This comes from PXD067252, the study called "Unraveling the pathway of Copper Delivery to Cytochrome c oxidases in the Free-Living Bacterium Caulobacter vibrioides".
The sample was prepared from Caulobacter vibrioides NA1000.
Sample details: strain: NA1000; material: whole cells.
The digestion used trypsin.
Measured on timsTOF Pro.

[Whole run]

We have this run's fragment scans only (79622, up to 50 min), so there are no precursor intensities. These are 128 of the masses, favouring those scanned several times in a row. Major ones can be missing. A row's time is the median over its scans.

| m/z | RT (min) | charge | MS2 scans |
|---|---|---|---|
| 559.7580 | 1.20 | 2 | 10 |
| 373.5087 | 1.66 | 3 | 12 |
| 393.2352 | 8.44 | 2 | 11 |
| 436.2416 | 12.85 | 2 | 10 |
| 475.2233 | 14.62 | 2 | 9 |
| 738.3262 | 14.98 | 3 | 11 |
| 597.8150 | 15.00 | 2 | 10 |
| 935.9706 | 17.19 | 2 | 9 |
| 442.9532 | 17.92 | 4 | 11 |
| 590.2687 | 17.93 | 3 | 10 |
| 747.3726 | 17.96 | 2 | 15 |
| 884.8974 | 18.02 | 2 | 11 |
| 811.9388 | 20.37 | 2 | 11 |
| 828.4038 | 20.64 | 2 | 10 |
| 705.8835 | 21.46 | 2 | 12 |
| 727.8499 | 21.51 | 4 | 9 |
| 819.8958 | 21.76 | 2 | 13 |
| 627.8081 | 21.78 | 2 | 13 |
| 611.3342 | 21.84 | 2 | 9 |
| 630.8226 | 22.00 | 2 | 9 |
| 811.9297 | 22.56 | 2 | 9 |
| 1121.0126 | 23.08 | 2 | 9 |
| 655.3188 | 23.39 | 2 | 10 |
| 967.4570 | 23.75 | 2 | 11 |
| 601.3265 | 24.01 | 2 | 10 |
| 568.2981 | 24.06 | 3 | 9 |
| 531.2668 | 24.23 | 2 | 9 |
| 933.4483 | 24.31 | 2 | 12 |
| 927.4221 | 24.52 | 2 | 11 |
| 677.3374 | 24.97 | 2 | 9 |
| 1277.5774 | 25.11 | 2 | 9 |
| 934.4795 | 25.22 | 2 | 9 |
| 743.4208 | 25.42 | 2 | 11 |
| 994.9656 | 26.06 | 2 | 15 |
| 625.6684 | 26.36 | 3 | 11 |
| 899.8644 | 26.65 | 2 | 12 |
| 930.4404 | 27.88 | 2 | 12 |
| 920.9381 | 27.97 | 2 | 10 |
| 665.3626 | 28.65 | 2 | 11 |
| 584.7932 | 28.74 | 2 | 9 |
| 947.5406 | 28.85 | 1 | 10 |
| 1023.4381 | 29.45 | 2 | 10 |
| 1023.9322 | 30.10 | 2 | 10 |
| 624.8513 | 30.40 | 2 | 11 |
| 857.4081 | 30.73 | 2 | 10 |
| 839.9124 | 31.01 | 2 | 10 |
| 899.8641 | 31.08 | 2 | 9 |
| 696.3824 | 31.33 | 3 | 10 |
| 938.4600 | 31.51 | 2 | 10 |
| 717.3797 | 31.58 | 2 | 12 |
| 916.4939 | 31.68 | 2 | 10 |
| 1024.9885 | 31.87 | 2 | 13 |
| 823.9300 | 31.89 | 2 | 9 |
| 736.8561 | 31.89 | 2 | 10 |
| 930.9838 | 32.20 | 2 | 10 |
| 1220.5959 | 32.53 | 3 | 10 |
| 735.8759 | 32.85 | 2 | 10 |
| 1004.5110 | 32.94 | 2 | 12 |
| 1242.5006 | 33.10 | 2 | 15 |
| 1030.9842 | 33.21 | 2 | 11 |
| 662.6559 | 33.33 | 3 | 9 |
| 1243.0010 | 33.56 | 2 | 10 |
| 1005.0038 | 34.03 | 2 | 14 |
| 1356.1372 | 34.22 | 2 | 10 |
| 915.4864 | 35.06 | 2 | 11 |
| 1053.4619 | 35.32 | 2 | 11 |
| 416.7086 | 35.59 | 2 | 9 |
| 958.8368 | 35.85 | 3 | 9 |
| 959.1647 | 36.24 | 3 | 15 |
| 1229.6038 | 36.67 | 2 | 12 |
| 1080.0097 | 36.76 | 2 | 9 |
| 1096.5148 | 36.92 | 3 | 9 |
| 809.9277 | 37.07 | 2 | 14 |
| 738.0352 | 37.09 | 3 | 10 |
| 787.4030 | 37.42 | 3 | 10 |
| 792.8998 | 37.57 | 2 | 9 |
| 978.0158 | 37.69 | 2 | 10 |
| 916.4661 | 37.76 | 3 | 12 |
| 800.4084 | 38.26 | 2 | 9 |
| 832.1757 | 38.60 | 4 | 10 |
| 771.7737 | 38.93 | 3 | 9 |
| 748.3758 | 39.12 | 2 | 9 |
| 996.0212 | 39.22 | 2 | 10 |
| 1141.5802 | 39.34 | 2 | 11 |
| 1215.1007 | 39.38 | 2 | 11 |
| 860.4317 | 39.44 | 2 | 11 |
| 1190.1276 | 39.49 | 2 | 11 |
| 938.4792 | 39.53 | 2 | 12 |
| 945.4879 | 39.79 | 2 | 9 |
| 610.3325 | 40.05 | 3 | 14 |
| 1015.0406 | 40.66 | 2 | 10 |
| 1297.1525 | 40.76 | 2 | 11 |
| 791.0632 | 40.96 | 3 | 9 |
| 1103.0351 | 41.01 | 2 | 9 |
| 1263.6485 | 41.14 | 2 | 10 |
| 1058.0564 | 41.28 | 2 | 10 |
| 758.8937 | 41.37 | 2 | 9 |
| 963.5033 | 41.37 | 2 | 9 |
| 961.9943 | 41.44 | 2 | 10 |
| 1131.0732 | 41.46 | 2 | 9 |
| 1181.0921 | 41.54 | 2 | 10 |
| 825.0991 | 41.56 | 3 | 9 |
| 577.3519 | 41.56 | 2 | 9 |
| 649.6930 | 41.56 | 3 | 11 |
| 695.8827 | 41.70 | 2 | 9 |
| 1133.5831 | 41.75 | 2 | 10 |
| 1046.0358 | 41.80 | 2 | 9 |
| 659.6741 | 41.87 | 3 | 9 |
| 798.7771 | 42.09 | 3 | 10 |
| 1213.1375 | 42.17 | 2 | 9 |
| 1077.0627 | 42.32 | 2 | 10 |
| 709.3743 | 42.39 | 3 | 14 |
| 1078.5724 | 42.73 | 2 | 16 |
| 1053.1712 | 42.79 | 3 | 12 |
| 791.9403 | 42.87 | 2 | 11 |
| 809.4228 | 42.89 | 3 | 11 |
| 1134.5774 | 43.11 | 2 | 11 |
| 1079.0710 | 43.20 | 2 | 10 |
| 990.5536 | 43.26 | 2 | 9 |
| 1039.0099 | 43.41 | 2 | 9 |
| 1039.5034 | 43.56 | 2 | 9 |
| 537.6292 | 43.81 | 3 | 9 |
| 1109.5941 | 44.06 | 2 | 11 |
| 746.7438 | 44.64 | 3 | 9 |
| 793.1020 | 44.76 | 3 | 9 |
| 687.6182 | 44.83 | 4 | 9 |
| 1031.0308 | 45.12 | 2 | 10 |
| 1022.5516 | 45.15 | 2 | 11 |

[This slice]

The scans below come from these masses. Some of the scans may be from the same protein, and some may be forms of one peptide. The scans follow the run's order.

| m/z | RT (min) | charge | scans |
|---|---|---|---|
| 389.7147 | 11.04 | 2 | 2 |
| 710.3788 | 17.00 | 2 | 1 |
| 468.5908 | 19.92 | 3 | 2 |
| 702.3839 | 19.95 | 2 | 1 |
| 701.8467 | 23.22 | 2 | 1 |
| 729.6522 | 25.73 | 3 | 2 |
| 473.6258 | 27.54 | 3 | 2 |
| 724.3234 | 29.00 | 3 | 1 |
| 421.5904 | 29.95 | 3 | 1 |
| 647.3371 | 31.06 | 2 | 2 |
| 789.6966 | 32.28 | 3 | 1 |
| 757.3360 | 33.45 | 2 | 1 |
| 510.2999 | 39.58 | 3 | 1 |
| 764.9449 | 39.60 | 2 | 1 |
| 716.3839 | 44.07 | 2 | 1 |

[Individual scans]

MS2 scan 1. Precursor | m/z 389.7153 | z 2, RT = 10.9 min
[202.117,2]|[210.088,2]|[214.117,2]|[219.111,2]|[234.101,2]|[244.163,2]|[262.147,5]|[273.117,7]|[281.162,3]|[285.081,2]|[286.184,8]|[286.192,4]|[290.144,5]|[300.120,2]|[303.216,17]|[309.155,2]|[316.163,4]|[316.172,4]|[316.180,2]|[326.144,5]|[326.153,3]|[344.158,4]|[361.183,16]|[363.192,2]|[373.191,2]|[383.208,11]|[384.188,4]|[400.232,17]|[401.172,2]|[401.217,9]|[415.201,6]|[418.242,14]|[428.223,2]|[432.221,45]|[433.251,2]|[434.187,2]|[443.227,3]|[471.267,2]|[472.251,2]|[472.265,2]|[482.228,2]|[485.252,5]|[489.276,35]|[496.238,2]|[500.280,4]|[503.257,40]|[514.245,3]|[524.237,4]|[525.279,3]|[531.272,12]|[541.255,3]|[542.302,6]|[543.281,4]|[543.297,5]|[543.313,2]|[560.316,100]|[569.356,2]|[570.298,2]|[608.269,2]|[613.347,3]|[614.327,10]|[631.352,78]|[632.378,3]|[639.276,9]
Matches: {"FAAADRK": 0.99}
Peak assignments: 214.117: internal-AAA | 219.111: b2 | 286.184: y2-NH3 | 303.216: y2 | 316.180: y6(2+) | 361.183: b4 | 400.232: y3-H2O | 401.217: y3-NH3 | 418.242: y3 | 471.267: y4-H2O | 472.251: y4-NH3 | 489.276: y4 | 542.302: y5-H2O | 543.281: y5-NH3 | 560.316: y5 | 613.347: y6-H2O | 614.327: y6-NH3 | 631.352: y6

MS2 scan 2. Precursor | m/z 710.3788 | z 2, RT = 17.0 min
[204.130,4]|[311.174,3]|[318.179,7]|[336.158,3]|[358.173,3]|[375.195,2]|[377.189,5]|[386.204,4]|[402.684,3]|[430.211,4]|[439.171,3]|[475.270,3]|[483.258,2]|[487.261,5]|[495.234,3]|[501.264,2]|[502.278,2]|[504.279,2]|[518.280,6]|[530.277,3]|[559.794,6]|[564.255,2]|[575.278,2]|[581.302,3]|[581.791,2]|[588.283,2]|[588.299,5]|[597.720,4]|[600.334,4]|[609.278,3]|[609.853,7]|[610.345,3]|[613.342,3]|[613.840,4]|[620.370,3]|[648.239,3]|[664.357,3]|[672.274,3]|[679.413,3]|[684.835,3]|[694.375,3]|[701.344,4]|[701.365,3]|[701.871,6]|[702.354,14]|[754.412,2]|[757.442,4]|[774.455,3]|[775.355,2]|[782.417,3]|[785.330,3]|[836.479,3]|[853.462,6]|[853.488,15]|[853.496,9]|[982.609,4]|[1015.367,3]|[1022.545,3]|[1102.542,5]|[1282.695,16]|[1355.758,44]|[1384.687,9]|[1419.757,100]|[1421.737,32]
Matches: {"HGPM(ox)KPVGLTNPR": 0.90}
Peak assignments: 439.171: b4 | 487.261: y4 | 613.342: y11(2+) | 613.840: y11(2+) M+1 | 701.365: precursor-H2O(2+) | 701.871: precursor-NH3(2+) | 853.488: y8 | 1282.695: y12 | 1419.757: precursor

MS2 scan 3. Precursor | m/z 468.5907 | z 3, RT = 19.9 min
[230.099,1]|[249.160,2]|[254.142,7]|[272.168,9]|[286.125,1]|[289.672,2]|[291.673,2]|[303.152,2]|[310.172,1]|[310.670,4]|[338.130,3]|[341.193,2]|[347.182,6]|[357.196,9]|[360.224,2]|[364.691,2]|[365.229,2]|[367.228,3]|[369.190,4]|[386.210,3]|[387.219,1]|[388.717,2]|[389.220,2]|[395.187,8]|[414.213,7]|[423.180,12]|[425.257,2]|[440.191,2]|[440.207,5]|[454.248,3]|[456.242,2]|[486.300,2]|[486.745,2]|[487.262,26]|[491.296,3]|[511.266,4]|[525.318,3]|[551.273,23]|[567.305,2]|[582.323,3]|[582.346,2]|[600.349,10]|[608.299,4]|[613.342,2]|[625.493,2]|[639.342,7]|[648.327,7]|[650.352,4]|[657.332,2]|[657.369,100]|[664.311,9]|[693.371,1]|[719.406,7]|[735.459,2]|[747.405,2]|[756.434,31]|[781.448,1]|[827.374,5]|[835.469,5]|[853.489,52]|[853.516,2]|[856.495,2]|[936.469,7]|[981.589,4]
Compared with scan 2, this peptide measures about 15.99 Da lighter. The peaks in common include scan 2's y4 and y8. Shifted by that mass: scan 2's b4 to 423.180.
Matches: {"HGPMKPVGLTNPR": 0.99}
Peak assignments: 272.168: y2 | 291.673: y5-H2O(2+) | 357.196: internal-PMK | 369.190: y3-NH3 | 386.210: y3 | 395.187: a4 | 414.213: internal-GPMK | 423.180: b4 | 454.248: internal-PMKP | 487.262: y4 | 491.296: y9(2+) | 551.273: b5 | 582.323: internal-PVGLTN | 582.346: y5-H2O | 600.349: y5 | 648.327: b6 | 657.369: y6 | 719.406: a7 | 747.405: b7 | 756.434: y7 | 835.469: y8-H2O | 853.489: y8 | 981.589: y9

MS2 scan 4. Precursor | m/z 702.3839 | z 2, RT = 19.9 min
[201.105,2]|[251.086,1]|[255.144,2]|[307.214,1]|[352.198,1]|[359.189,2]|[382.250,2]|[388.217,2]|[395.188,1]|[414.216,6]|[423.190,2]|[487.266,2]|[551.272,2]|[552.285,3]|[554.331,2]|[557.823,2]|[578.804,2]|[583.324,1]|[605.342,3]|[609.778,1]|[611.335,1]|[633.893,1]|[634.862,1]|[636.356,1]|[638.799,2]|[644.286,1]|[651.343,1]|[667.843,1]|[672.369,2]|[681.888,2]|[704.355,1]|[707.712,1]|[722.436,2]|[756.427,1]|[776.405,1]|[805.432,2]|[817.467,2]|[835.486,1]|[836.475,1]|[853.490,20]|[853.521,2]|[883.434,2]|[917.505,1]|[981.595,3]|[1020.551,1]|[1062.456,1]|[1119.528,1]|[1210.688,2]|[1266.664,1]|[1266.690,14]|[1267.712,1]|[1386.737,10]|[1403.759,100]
Same neutral mass as scan 3, in a different charge state and at about the same time. Shared peaks include scan 3's b5, y4, y7, y8 and y9.
Matches: {"HGPMKPVGLTNPR": 0.99}
Peak assignments: 255.144: y2-NH3 | 414.216: internal-GPMK | 487.266: y4 | 551.272: b5 | 583.324: y5-NH3 | 605.342: y11(2+) | 756.427: y7 | 835.486: y8-H2O | 836.475: y8-NH3 | 853.490: y8 | 917.505: b9 | 981.595: y9 | 1266.690: y12 | 1403.759: precursor

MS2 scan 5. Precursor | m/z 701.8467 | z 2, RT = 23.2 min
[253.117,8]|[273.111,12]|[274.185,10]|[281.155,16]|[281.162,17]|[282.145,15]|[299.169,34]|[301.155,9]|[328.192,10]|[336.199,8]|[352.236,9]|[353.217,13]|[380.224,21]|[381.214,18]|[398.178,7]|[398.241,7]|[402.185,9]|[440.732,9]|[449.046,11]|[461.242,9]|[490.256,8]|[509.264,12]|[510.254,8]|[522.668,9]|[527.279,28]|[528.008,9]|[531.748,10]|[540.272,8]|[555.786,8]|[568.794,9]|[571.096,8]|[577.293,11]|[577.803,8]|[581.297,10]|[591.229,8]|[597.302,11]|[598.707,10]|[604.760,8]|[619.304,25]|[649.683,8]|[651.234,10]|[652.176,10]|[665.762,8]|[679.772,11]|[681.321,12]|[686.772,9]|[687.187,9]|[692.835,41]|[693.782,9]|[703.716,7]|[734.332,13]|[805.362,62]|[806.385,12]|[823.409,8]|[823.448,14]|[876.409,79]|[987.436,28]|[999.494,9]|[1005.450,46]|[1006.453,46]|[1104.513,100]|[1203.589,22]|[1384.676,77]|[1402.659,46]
Matches: {"QAVVEAADEDTVR": 0.99}
Peak assignments: 274.185: y2 | 281.162: b3-H2O | 282.145: b3-NH3 | 299.169: b3 | 380.224: b4-H2O | 381.214: b4-NH3 | 398.241: b4 | 490.256: y4 | 509.264: b5-H2O | 510.254: b5-NH3 | 527.279: b5 | 581.297: b6-NH3 | 619.304: y5 | 692.835: precursor-H2O(2+) | 734.332: y6 | 805.362: y7 | 876.409: y8 | 987.436: y9-H2O | 1005.450: y9 | 1006.453: y9 M+1 | 1104.513: y10 | 1203.589: y11

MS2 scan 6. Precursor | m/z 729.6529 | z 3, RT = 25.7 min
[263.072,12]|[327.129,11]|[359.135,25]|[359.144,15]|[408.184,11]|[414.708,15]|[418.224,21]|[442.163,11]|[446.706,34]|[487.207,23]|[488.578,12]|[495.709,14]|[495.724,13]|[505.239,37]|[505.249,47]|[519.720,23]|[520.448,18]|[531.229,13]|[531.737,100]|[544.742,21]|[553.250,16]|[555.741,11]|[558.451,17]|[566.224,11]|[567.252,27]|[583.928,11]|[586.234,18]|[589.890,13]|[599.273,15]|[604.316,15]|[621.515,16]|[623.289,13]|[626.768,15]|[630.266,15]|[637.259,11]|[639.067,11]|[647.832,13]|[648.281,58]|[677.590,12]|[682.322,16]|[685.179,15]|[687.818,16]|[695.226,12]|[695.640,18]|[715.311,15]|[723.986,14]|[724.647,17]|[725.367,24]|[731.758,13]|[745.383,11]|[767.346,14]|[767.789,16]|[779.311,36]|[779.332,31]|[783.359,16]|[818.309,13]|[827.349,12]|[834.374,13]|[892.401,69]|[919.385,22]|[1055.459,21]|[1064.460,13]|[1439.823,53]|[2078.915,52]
Matches: {"YDKEGPGGDAAAYINC(cam)PM(ox)NK": 0.90}
Peak assignments: 327.129: internal-PGGD | 359.135: internal-PM(ox)N | 408.184: y3 | 446.706: y7(2+) | 487.207: b10-NH3(2+) | 495.709: b10(2+) | 505.239: y4 | 519.720: y8-NH3(2+) | 531.229: b11(2+) | 599.273: y10(2+) | 648.281: b13(2+) | 723.986: precursor-NH3(3+) | 779.311: y6 | 892.401: y7 | 919.385: b9 | 1055.459: y8

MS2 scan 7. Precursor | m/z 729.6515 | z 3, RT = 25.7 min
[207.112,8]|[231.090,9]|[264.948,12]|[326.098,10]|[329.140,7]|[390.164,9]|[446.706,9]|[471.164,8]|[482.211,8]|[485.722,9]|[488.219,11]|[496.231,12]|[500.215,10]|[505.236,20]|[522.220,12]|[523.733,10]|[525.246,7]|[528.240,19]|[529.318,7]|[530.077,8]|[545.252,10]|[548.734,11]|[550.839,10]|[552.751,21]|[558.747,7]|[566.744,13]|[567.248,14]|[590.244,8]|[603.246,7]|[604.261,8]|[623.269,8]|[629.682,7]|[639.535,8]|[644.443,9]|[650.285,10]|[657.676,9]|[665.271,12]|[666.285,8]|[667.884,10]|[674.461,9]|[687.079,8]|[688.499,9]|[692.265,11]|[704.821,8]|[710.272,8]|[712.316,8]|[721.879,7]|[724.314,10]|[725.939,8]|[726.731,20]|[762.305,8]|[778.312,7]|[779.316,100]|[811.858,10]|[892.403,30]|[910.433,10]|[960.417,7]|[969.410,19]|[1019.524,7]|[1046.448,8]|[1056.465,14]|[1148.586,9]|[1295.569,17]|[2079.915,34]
The same precursor as scan 6 and at about the same time. Recurring here: scan 6's y4, y6, y7 and y7(2+).
Matches: {"YDKEGPGGDAAAYINC(cam)PM(ox)NK": 0.90}
Peak assignments: 390.164: y6(2+) | 446.706: y7(2+) | 488.219: y4-NH3 | 505.236: y4 | 522.220: b11-H2O(2+) | 528.240: y8(2+) | 566.744: b12(2+) | 567.248: b12(2+) M+1 | 665.271: y5 | 704.821: b14(2+) | 712.316: y13-NH3(2+) | 762.305: y6-NH3 | 779.316: y6 | 892.403: y7 | 1295.569: b13

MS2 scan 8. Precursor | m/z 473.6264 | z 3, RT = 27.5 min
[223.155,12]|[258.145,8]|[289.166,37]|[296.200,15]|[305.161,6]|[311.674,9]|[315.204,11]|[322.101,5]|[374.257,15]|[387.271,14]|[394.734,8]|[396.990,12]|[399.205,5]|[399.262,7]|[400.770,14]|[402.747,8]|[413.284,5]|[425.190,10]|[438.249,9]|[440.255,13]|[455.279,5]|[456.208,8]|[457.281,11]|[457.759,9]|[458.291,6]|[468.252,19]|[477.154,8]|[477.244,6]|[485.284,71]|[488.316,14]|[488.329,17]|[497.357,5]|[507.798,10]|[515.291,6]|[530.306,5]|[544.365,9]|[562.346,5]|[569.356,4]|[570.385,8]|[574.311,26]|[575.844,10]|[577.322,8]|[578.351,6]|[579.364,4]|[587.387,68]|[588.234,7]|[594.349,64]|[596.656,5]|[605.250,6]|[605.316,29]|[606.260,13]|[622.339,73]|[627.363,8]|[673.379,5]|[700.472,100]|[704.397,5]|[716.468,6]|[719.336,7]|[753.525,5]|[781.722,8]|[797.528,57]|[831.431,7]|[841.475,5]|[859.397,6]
Matches: {"RLSQHPLVTIVR": 0.99}
Peak assignments: 311.674: b5(2+) | 387.271: y3 | 399.262: y7(2+) | 457.759: b8-NH3(2+) | 468.252: b4-NH3 | 485.284: b4 | 488.316: y4 | 507.798: b9-H2O(2+) | 587.387: y5 | 594.349: a5 | 605.316: b5-NH3 | 622.339: b5 | 700.472: y6 | 797.528: y7

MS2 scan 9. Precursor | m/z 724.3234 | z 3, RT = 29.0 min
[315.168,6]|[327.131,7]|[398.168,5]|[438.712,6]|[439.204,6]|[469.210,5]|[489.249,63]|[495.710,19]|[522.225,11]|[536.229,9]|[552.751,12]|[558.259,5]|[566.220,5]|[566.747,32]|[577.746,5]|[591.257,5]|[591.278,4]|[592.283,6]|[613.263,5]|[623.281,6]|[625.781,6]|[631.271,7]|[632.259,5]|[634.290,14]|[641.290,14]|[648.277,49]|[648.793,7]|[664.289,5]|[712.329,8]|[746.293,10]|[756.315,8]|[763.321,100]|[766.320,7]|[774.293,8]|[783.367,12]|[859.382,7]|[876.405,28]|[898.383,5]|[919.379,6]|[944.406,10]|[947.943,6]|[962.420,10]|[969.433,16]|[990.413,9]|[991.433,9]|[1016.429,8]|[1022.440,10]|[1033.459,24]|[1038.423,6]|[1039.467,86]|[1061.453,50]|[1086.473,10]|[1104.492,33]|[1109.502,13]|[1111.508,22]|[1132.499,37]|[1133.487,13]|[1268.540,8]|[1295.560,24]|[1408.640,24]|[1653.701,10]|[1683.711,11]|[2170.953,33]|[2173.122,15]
Compared with scan 7, the neutral mass is about 15.98 Da lighter. Shared peaks include that scan's b12(2+) and b13. Shifted by that mass, divided by the ion's charge: that scan's y4 to 489.249, y6 to 763.321, y7 to 876.405, y7(2+) to 438.712.
Matches: {"YDKEGPGGDAAAYINC(cam)PMNK": 0.90}
Peak assignments: 315.168: internal-KEG | 327.131: internal-PGGD | 398.168: internal-PGGDA | 438.712: y7(2+) | 489.249: y4 | 495.710: b10(2+) | 522.225: b11-H2O(2+) | 536.229: b4 | 566.747: b12(2+) | 591.278: y10(2+) | 632.259: y5-NH3 | 648.277: b13(2+) | 746.293: y6-NH3 | 763.321: y6 | 859.382: y7-NH3 | 876.405: y7 | 919.379: b9 | 962.420: a10 | 990.413: b10 | 1022.440: y8-NH3 | 1033.459: a11 | 1039.467: y8 | 1061.453: b11 | 1104.492: a12 | 1132.499: b12 | 1295.560: b13 | 1408.640: b14 | 2170.953: precursor

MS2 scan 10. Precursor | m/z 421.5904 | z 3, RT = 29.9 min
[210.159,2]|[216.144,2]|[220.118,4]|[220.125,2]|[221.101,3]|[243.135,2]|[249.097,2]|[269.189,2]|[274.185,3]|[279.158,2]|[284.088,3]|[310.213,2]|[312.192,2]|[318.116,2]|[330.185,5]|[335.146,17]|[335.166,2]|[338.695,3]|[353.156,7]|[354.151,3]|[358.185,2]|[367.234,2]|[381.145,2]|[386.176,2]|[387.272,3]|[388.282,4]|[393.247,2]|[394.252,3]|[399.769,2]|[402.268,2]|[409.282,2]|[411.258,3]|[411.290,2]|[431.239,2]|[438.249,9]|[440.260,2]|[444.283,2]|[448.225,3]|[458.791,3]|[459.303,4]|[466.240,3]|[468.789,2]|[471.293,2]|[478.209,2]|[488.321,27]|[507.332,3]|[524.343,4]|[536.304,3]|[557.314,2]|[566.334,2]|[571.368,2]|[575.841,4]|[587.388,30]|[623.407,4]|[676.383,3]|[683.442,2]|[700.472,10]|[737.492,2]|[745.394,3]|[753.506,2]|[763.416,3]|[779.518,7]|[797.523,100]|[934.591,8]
Relative to scan 8, the neutral mass is about 156.11 Da lighter. The peaks in common include that scan's y3, y4, y5, y6 and y7. Shifted by that mass: scan 8's b5 to 466.240 (b4 here).
Matches: {"LSQHPLVTIVR": 0.99}
Peak assignments: 274.185: y2 | 310.213: internal-PLV | 330.185: b6-NH3(2+) | 335.146: internal-SQH-H2O | 338.695: b6(2+) | 353.156: internal-SQH | 387.272: y3 | 411.258: internal-PLVT | 438.249: a4 | 448.225: b4-H2O | 458.791: y8-H2O(2+) | 466.240: b4 | 471.293: y4-NH3 | 488.321: y4 | 524.343: internal-PLVTI | 536.304: b10-NH3(2+) | 566.334: y10-H2O(2+) | 587.388: y5 | 676.383: b6 | 683.442: y6-NH3 | 700.472: y6 | 779.518: y7-H2O | 797.523: y7 | 934.591: y8

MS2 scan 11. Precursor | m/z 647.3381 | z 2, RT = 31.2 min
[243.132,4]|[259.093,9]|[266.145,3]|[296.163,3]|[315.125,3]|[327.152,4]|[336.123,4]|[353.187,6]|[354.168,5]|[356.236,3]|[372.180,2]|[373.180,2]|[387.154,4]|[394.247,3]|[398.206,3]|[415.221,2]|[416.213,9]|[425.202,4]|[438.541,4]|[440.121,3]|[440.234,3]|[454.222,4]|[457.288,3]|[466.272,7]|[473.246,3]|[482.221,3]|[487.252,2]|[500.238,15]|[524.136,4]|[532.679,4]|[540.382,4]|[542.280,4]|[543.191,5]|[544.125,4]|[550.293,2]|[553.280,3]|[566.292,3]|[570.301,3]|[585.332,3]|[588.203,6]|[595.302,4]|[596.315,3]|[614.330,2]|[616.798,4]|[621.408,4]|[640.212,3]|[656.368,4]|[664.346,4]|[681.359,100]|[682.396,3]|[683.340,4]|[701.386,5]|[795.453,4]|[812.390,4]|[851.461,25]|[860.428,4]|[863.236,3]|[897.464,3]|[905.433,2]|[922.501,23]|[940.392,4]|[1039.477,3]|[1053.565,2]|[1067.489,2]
Matches: {"EEIAGLPPAPDGK": 0.99}
Peak assignments: 243.132: internal-EI | 259.093: b2 | 354.168: b3-H2O | 372.180: b3 | 398.206: y4-H2O | 416.213: y4 | 425.202: b4-H2O | 482.221: b5-H2O | 487.252: y5 | 500.238: b5 | 566.292: y6-H2O | 595.302: b6-H2O | 681.359: y7 | 851.461: y9 | 922.501: y10

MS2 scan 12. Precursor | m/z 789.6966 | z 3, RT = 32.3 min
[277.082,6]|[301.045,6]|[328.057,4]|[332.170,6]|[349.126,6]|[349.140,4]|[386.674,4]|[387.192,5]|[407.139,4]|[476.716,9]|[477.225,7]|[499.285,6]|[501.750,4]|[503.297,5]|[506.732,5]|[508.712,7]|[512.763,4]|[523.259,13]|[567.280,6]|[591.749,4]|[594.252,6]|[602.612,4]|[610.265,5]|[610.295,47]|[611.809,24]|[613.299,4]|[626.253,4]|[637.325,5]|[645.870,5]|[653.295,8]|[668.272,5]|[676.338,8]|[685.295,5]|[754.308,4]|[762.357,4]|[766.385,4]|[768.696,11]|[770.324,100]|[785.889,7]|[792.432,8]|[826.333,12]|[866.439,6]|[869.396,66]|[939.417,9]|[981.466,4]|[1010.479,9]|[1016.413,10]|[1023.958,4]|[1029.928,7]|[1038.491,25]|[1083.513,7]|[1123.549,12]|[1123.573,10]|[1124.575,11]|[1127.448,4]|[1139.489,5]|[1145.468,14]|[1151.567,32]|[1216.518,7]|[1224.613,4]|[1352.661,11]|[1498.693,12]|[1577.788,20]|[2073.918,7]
Matches: {"VITDAHQTDGLAEM(ox)VC(cam)SNSFR": 0.99}
Peak assignments: 508.712: y8(2+) | 523.259: y4 | 567.280: b11-H2O(2+) | 610.295: y5 | 611.809: b12(2+) | 637.325: b6 | 676.338: b13(2+) | 685.295: y12-NH3(2+) | 770.324: y6 | 866.439: b8 | 869.396: y7 | 981.466: b9 | 1016.413: y8 | 1038.491: b10 | 1123.573: a11 | 1124.575: a11 M+1 | 1127.448: y9-H2O | 1145.468: y9 | 1151.567: b11 | 1216.518: y10 | 1498.693: b14

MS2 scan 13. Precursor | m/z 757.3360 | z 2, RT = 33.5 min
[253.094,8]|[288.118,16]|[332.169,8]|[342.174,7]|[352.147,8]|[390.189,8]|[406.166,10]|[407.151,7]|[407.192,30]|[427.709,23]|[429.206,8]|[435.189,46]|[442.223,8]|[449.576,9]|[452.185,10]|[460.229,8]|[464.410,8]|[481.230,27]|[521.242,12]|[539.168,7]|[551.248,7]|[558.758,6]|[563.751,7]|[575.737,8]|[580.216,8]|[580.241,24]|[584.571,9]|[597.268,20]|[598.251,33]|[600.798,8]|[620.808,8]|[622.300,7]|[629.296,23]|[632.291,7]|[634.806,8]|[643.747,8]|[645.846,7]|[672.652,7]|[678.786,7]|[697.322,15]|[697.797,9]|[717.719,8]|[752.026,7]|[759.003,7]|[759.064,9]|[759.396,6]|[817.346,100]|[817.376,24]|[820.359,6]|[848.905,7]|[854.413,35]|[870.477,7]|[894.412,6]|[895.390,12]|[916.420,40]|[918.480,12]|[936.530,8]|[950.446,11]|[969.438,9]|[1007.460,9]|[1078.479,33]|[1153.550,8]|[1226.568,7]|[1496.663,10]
Matches: {"TGEFYVGYDGSYR": 0.90}
Peak assignments: 288.118: b3 | 407.192: a4 | 435.189: b4 | 580.241: b5-H2O | 597.268: y5 | 598.251: b5 | 697.322: b6 | 697.797: y12-H2O(2+) | 817.346: y7 | 916.420: y8 | 1226.568: y10

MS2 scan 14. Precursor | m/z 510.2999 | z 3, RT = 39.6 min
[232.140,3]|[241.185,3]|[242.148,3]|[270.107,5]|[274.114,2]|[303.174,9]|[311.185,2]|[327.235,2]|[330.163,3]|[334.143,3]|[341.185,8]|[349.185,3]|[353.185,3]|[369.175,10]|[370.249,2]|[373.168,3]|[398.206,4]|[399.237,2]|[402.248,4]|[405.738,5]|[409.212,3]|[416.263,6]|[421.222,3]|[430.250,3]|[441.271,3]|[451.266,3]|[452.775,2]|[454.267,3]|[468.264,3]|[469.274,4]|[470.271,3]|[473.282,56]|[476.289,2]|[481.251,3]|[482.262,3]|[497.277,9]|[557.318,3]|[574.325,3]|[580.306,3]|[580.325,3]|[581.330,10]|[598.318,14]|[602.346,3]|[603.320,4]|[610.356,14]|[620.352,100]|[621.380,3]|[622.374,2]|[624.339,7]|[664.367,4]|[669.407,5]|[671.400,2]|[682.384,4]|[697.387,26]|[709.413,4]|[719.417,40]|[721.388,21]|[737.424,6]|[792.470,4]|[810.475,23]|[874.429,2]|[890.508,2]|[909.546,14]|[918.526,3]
Matches: {"TVKPGDVLVFGLAGR": 0.99}
Peak assignments: 232.140: y2 | 242.148: b5(2+) | 270.107: internal-PGD | 303.174: y3 | 369.175: internal-PGDV | 399.237: y4-NH3 | 405.738: b8(2+) | 416.263: y4 | 473.282: y5 | 482.262: internal-PGDVL | 557.318: b11(2+) | 580.306: b6-H2O | 581.330: internal-PGDVLV | 598.318: b6 | 603.320: y6-NH3 | 620.352: y6 | 697.387: b7 | 719.417: y7 | 810.475: b8 | 909.546: b9

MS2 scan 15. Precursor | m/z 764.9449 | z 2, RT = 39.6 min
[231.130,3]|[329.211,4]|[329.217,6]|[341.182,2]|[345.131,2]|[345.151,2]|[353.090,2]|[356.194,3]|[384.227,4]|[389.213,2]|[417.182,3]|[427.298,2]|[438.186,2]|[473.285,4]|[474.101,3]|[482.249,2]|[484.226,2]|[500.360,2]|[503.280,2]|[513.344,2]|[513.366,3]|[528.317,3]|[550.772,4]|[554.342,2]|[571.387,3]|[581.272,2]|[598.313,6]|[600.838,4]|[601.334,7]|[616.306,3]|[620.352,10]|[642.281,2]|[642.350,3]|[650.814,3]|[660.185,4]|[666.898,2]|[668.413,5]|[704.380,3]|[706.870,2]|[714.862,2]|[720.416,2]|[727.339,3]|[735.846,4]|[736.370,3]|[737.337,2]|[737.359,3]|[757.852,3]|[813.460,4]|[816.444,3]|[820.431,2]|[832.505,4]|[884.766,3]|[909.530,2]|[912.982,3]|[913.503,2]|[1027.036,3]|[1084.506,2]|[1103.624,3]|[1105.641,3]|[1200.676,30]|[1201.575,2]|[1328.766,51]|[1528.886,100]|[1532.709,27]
The same neutral mass as scan 14, in a different charge state and at about the same time. Recurring here: that scan's b6, b9, y5 and y6.
Matches: {"TVKPGDVLVFGLAGR": 0.99}
Peak assignments: 329.217: b3 | 473.285: y5 | 598.313: b6 | 600.838: y12(2+) | 620.352: y6 | 832.505: y8 | 909.530: b9 | 1103.624: y11 | 1200.676: y12 | 1328.766: y13 | 1528.886: precursor

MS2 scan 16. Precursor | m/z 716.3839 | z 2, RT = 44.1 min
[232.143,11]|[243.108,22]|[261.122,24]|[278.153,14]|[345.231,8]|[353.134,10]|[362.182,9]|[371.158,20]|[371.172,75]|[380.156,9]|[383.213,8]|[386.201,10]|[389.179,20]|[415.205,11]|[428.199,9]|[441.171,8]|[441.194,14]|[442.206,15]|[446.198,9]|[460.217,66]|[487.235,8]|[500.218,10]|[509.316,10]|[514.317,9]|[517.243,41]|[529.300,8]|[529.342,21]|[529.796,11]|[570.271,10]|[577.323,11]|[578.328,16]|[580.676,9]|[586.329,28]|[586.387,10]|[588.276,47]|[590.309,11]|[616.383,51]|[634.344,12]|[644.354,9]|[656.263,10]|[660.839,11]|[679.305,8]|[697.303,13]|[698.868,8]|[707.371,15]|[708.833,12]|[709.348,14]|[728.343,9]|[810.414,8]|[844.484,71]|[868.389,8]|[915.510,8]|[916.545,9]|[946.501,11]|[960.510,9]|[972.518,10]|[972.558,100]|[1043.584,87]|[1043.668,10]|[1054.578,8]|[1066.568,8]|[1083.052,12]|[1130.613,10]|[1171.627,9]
Matches: no peptide assigned

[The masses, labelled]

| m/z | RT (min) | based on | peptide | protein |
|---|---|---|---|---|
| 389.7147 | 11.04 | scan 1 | FAAADRK | trmFO |
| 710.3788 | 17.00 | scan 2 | HGPM(ox)KPVGLTNPR | trmFO |
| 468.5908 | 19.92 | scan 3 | HGPMKPVGLTNPR | trmFO |
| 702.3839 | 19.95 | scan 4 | HGPMKPVGLTNPR | trmFO |
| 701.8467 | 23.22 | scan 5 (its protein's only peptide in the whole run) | QAVVEAADEDTVR | Nitropropane dioxygenase/trans-enoyl-CoA reductase family (A0A0H3CD75) (rests on one peptide) |
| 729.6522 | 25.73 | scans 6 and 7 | YDKEGPGGDAAAYINC(cam)PM(ox)NK | trmFO |
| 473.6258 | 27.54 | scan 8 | RLSQHPLVTIVR | trmFO |
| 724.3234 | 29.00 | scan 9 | YDKEGPGGDAAAYINC(cam)PMNK | trmFO |
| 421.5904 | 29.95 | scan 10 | LSQHPLVTIVR | trmFO |
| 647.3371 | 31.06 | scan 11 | EEIAGLPPAPDGK | trmFO |
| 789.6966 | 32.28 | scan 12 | VITDAHQTDGLAEM(ox)VC(cam)SNSFR | trmFO |
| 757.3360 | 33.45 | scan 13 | TGEFYVGYDGSYR | TonB-dependent receptor (A0A0H3C662) |
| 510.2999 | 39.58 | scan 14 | TVKPGDVLVFGLAGR | Heat shock protein 15 (A0A0H3C624) |
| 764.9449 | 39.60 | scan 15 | TVKPGDVLVFGLAGR | Heat shock protein 15 (A0A0H3C624) |
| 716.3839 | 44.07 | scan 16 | unknown | - |

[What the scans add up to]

- Scans 1, 2, 3, 4, 6, 7, 8, 9, 10, 11 and 12: 7 peptides of Methylenetetrahydrofolate--tRNA-(uracil-5-)-methyltransferase TrmFO (trmFO, Q9A566). These scans cover residues 47-67, 119-143, 200-219, 265-277 and 383-389 of its 474 residues.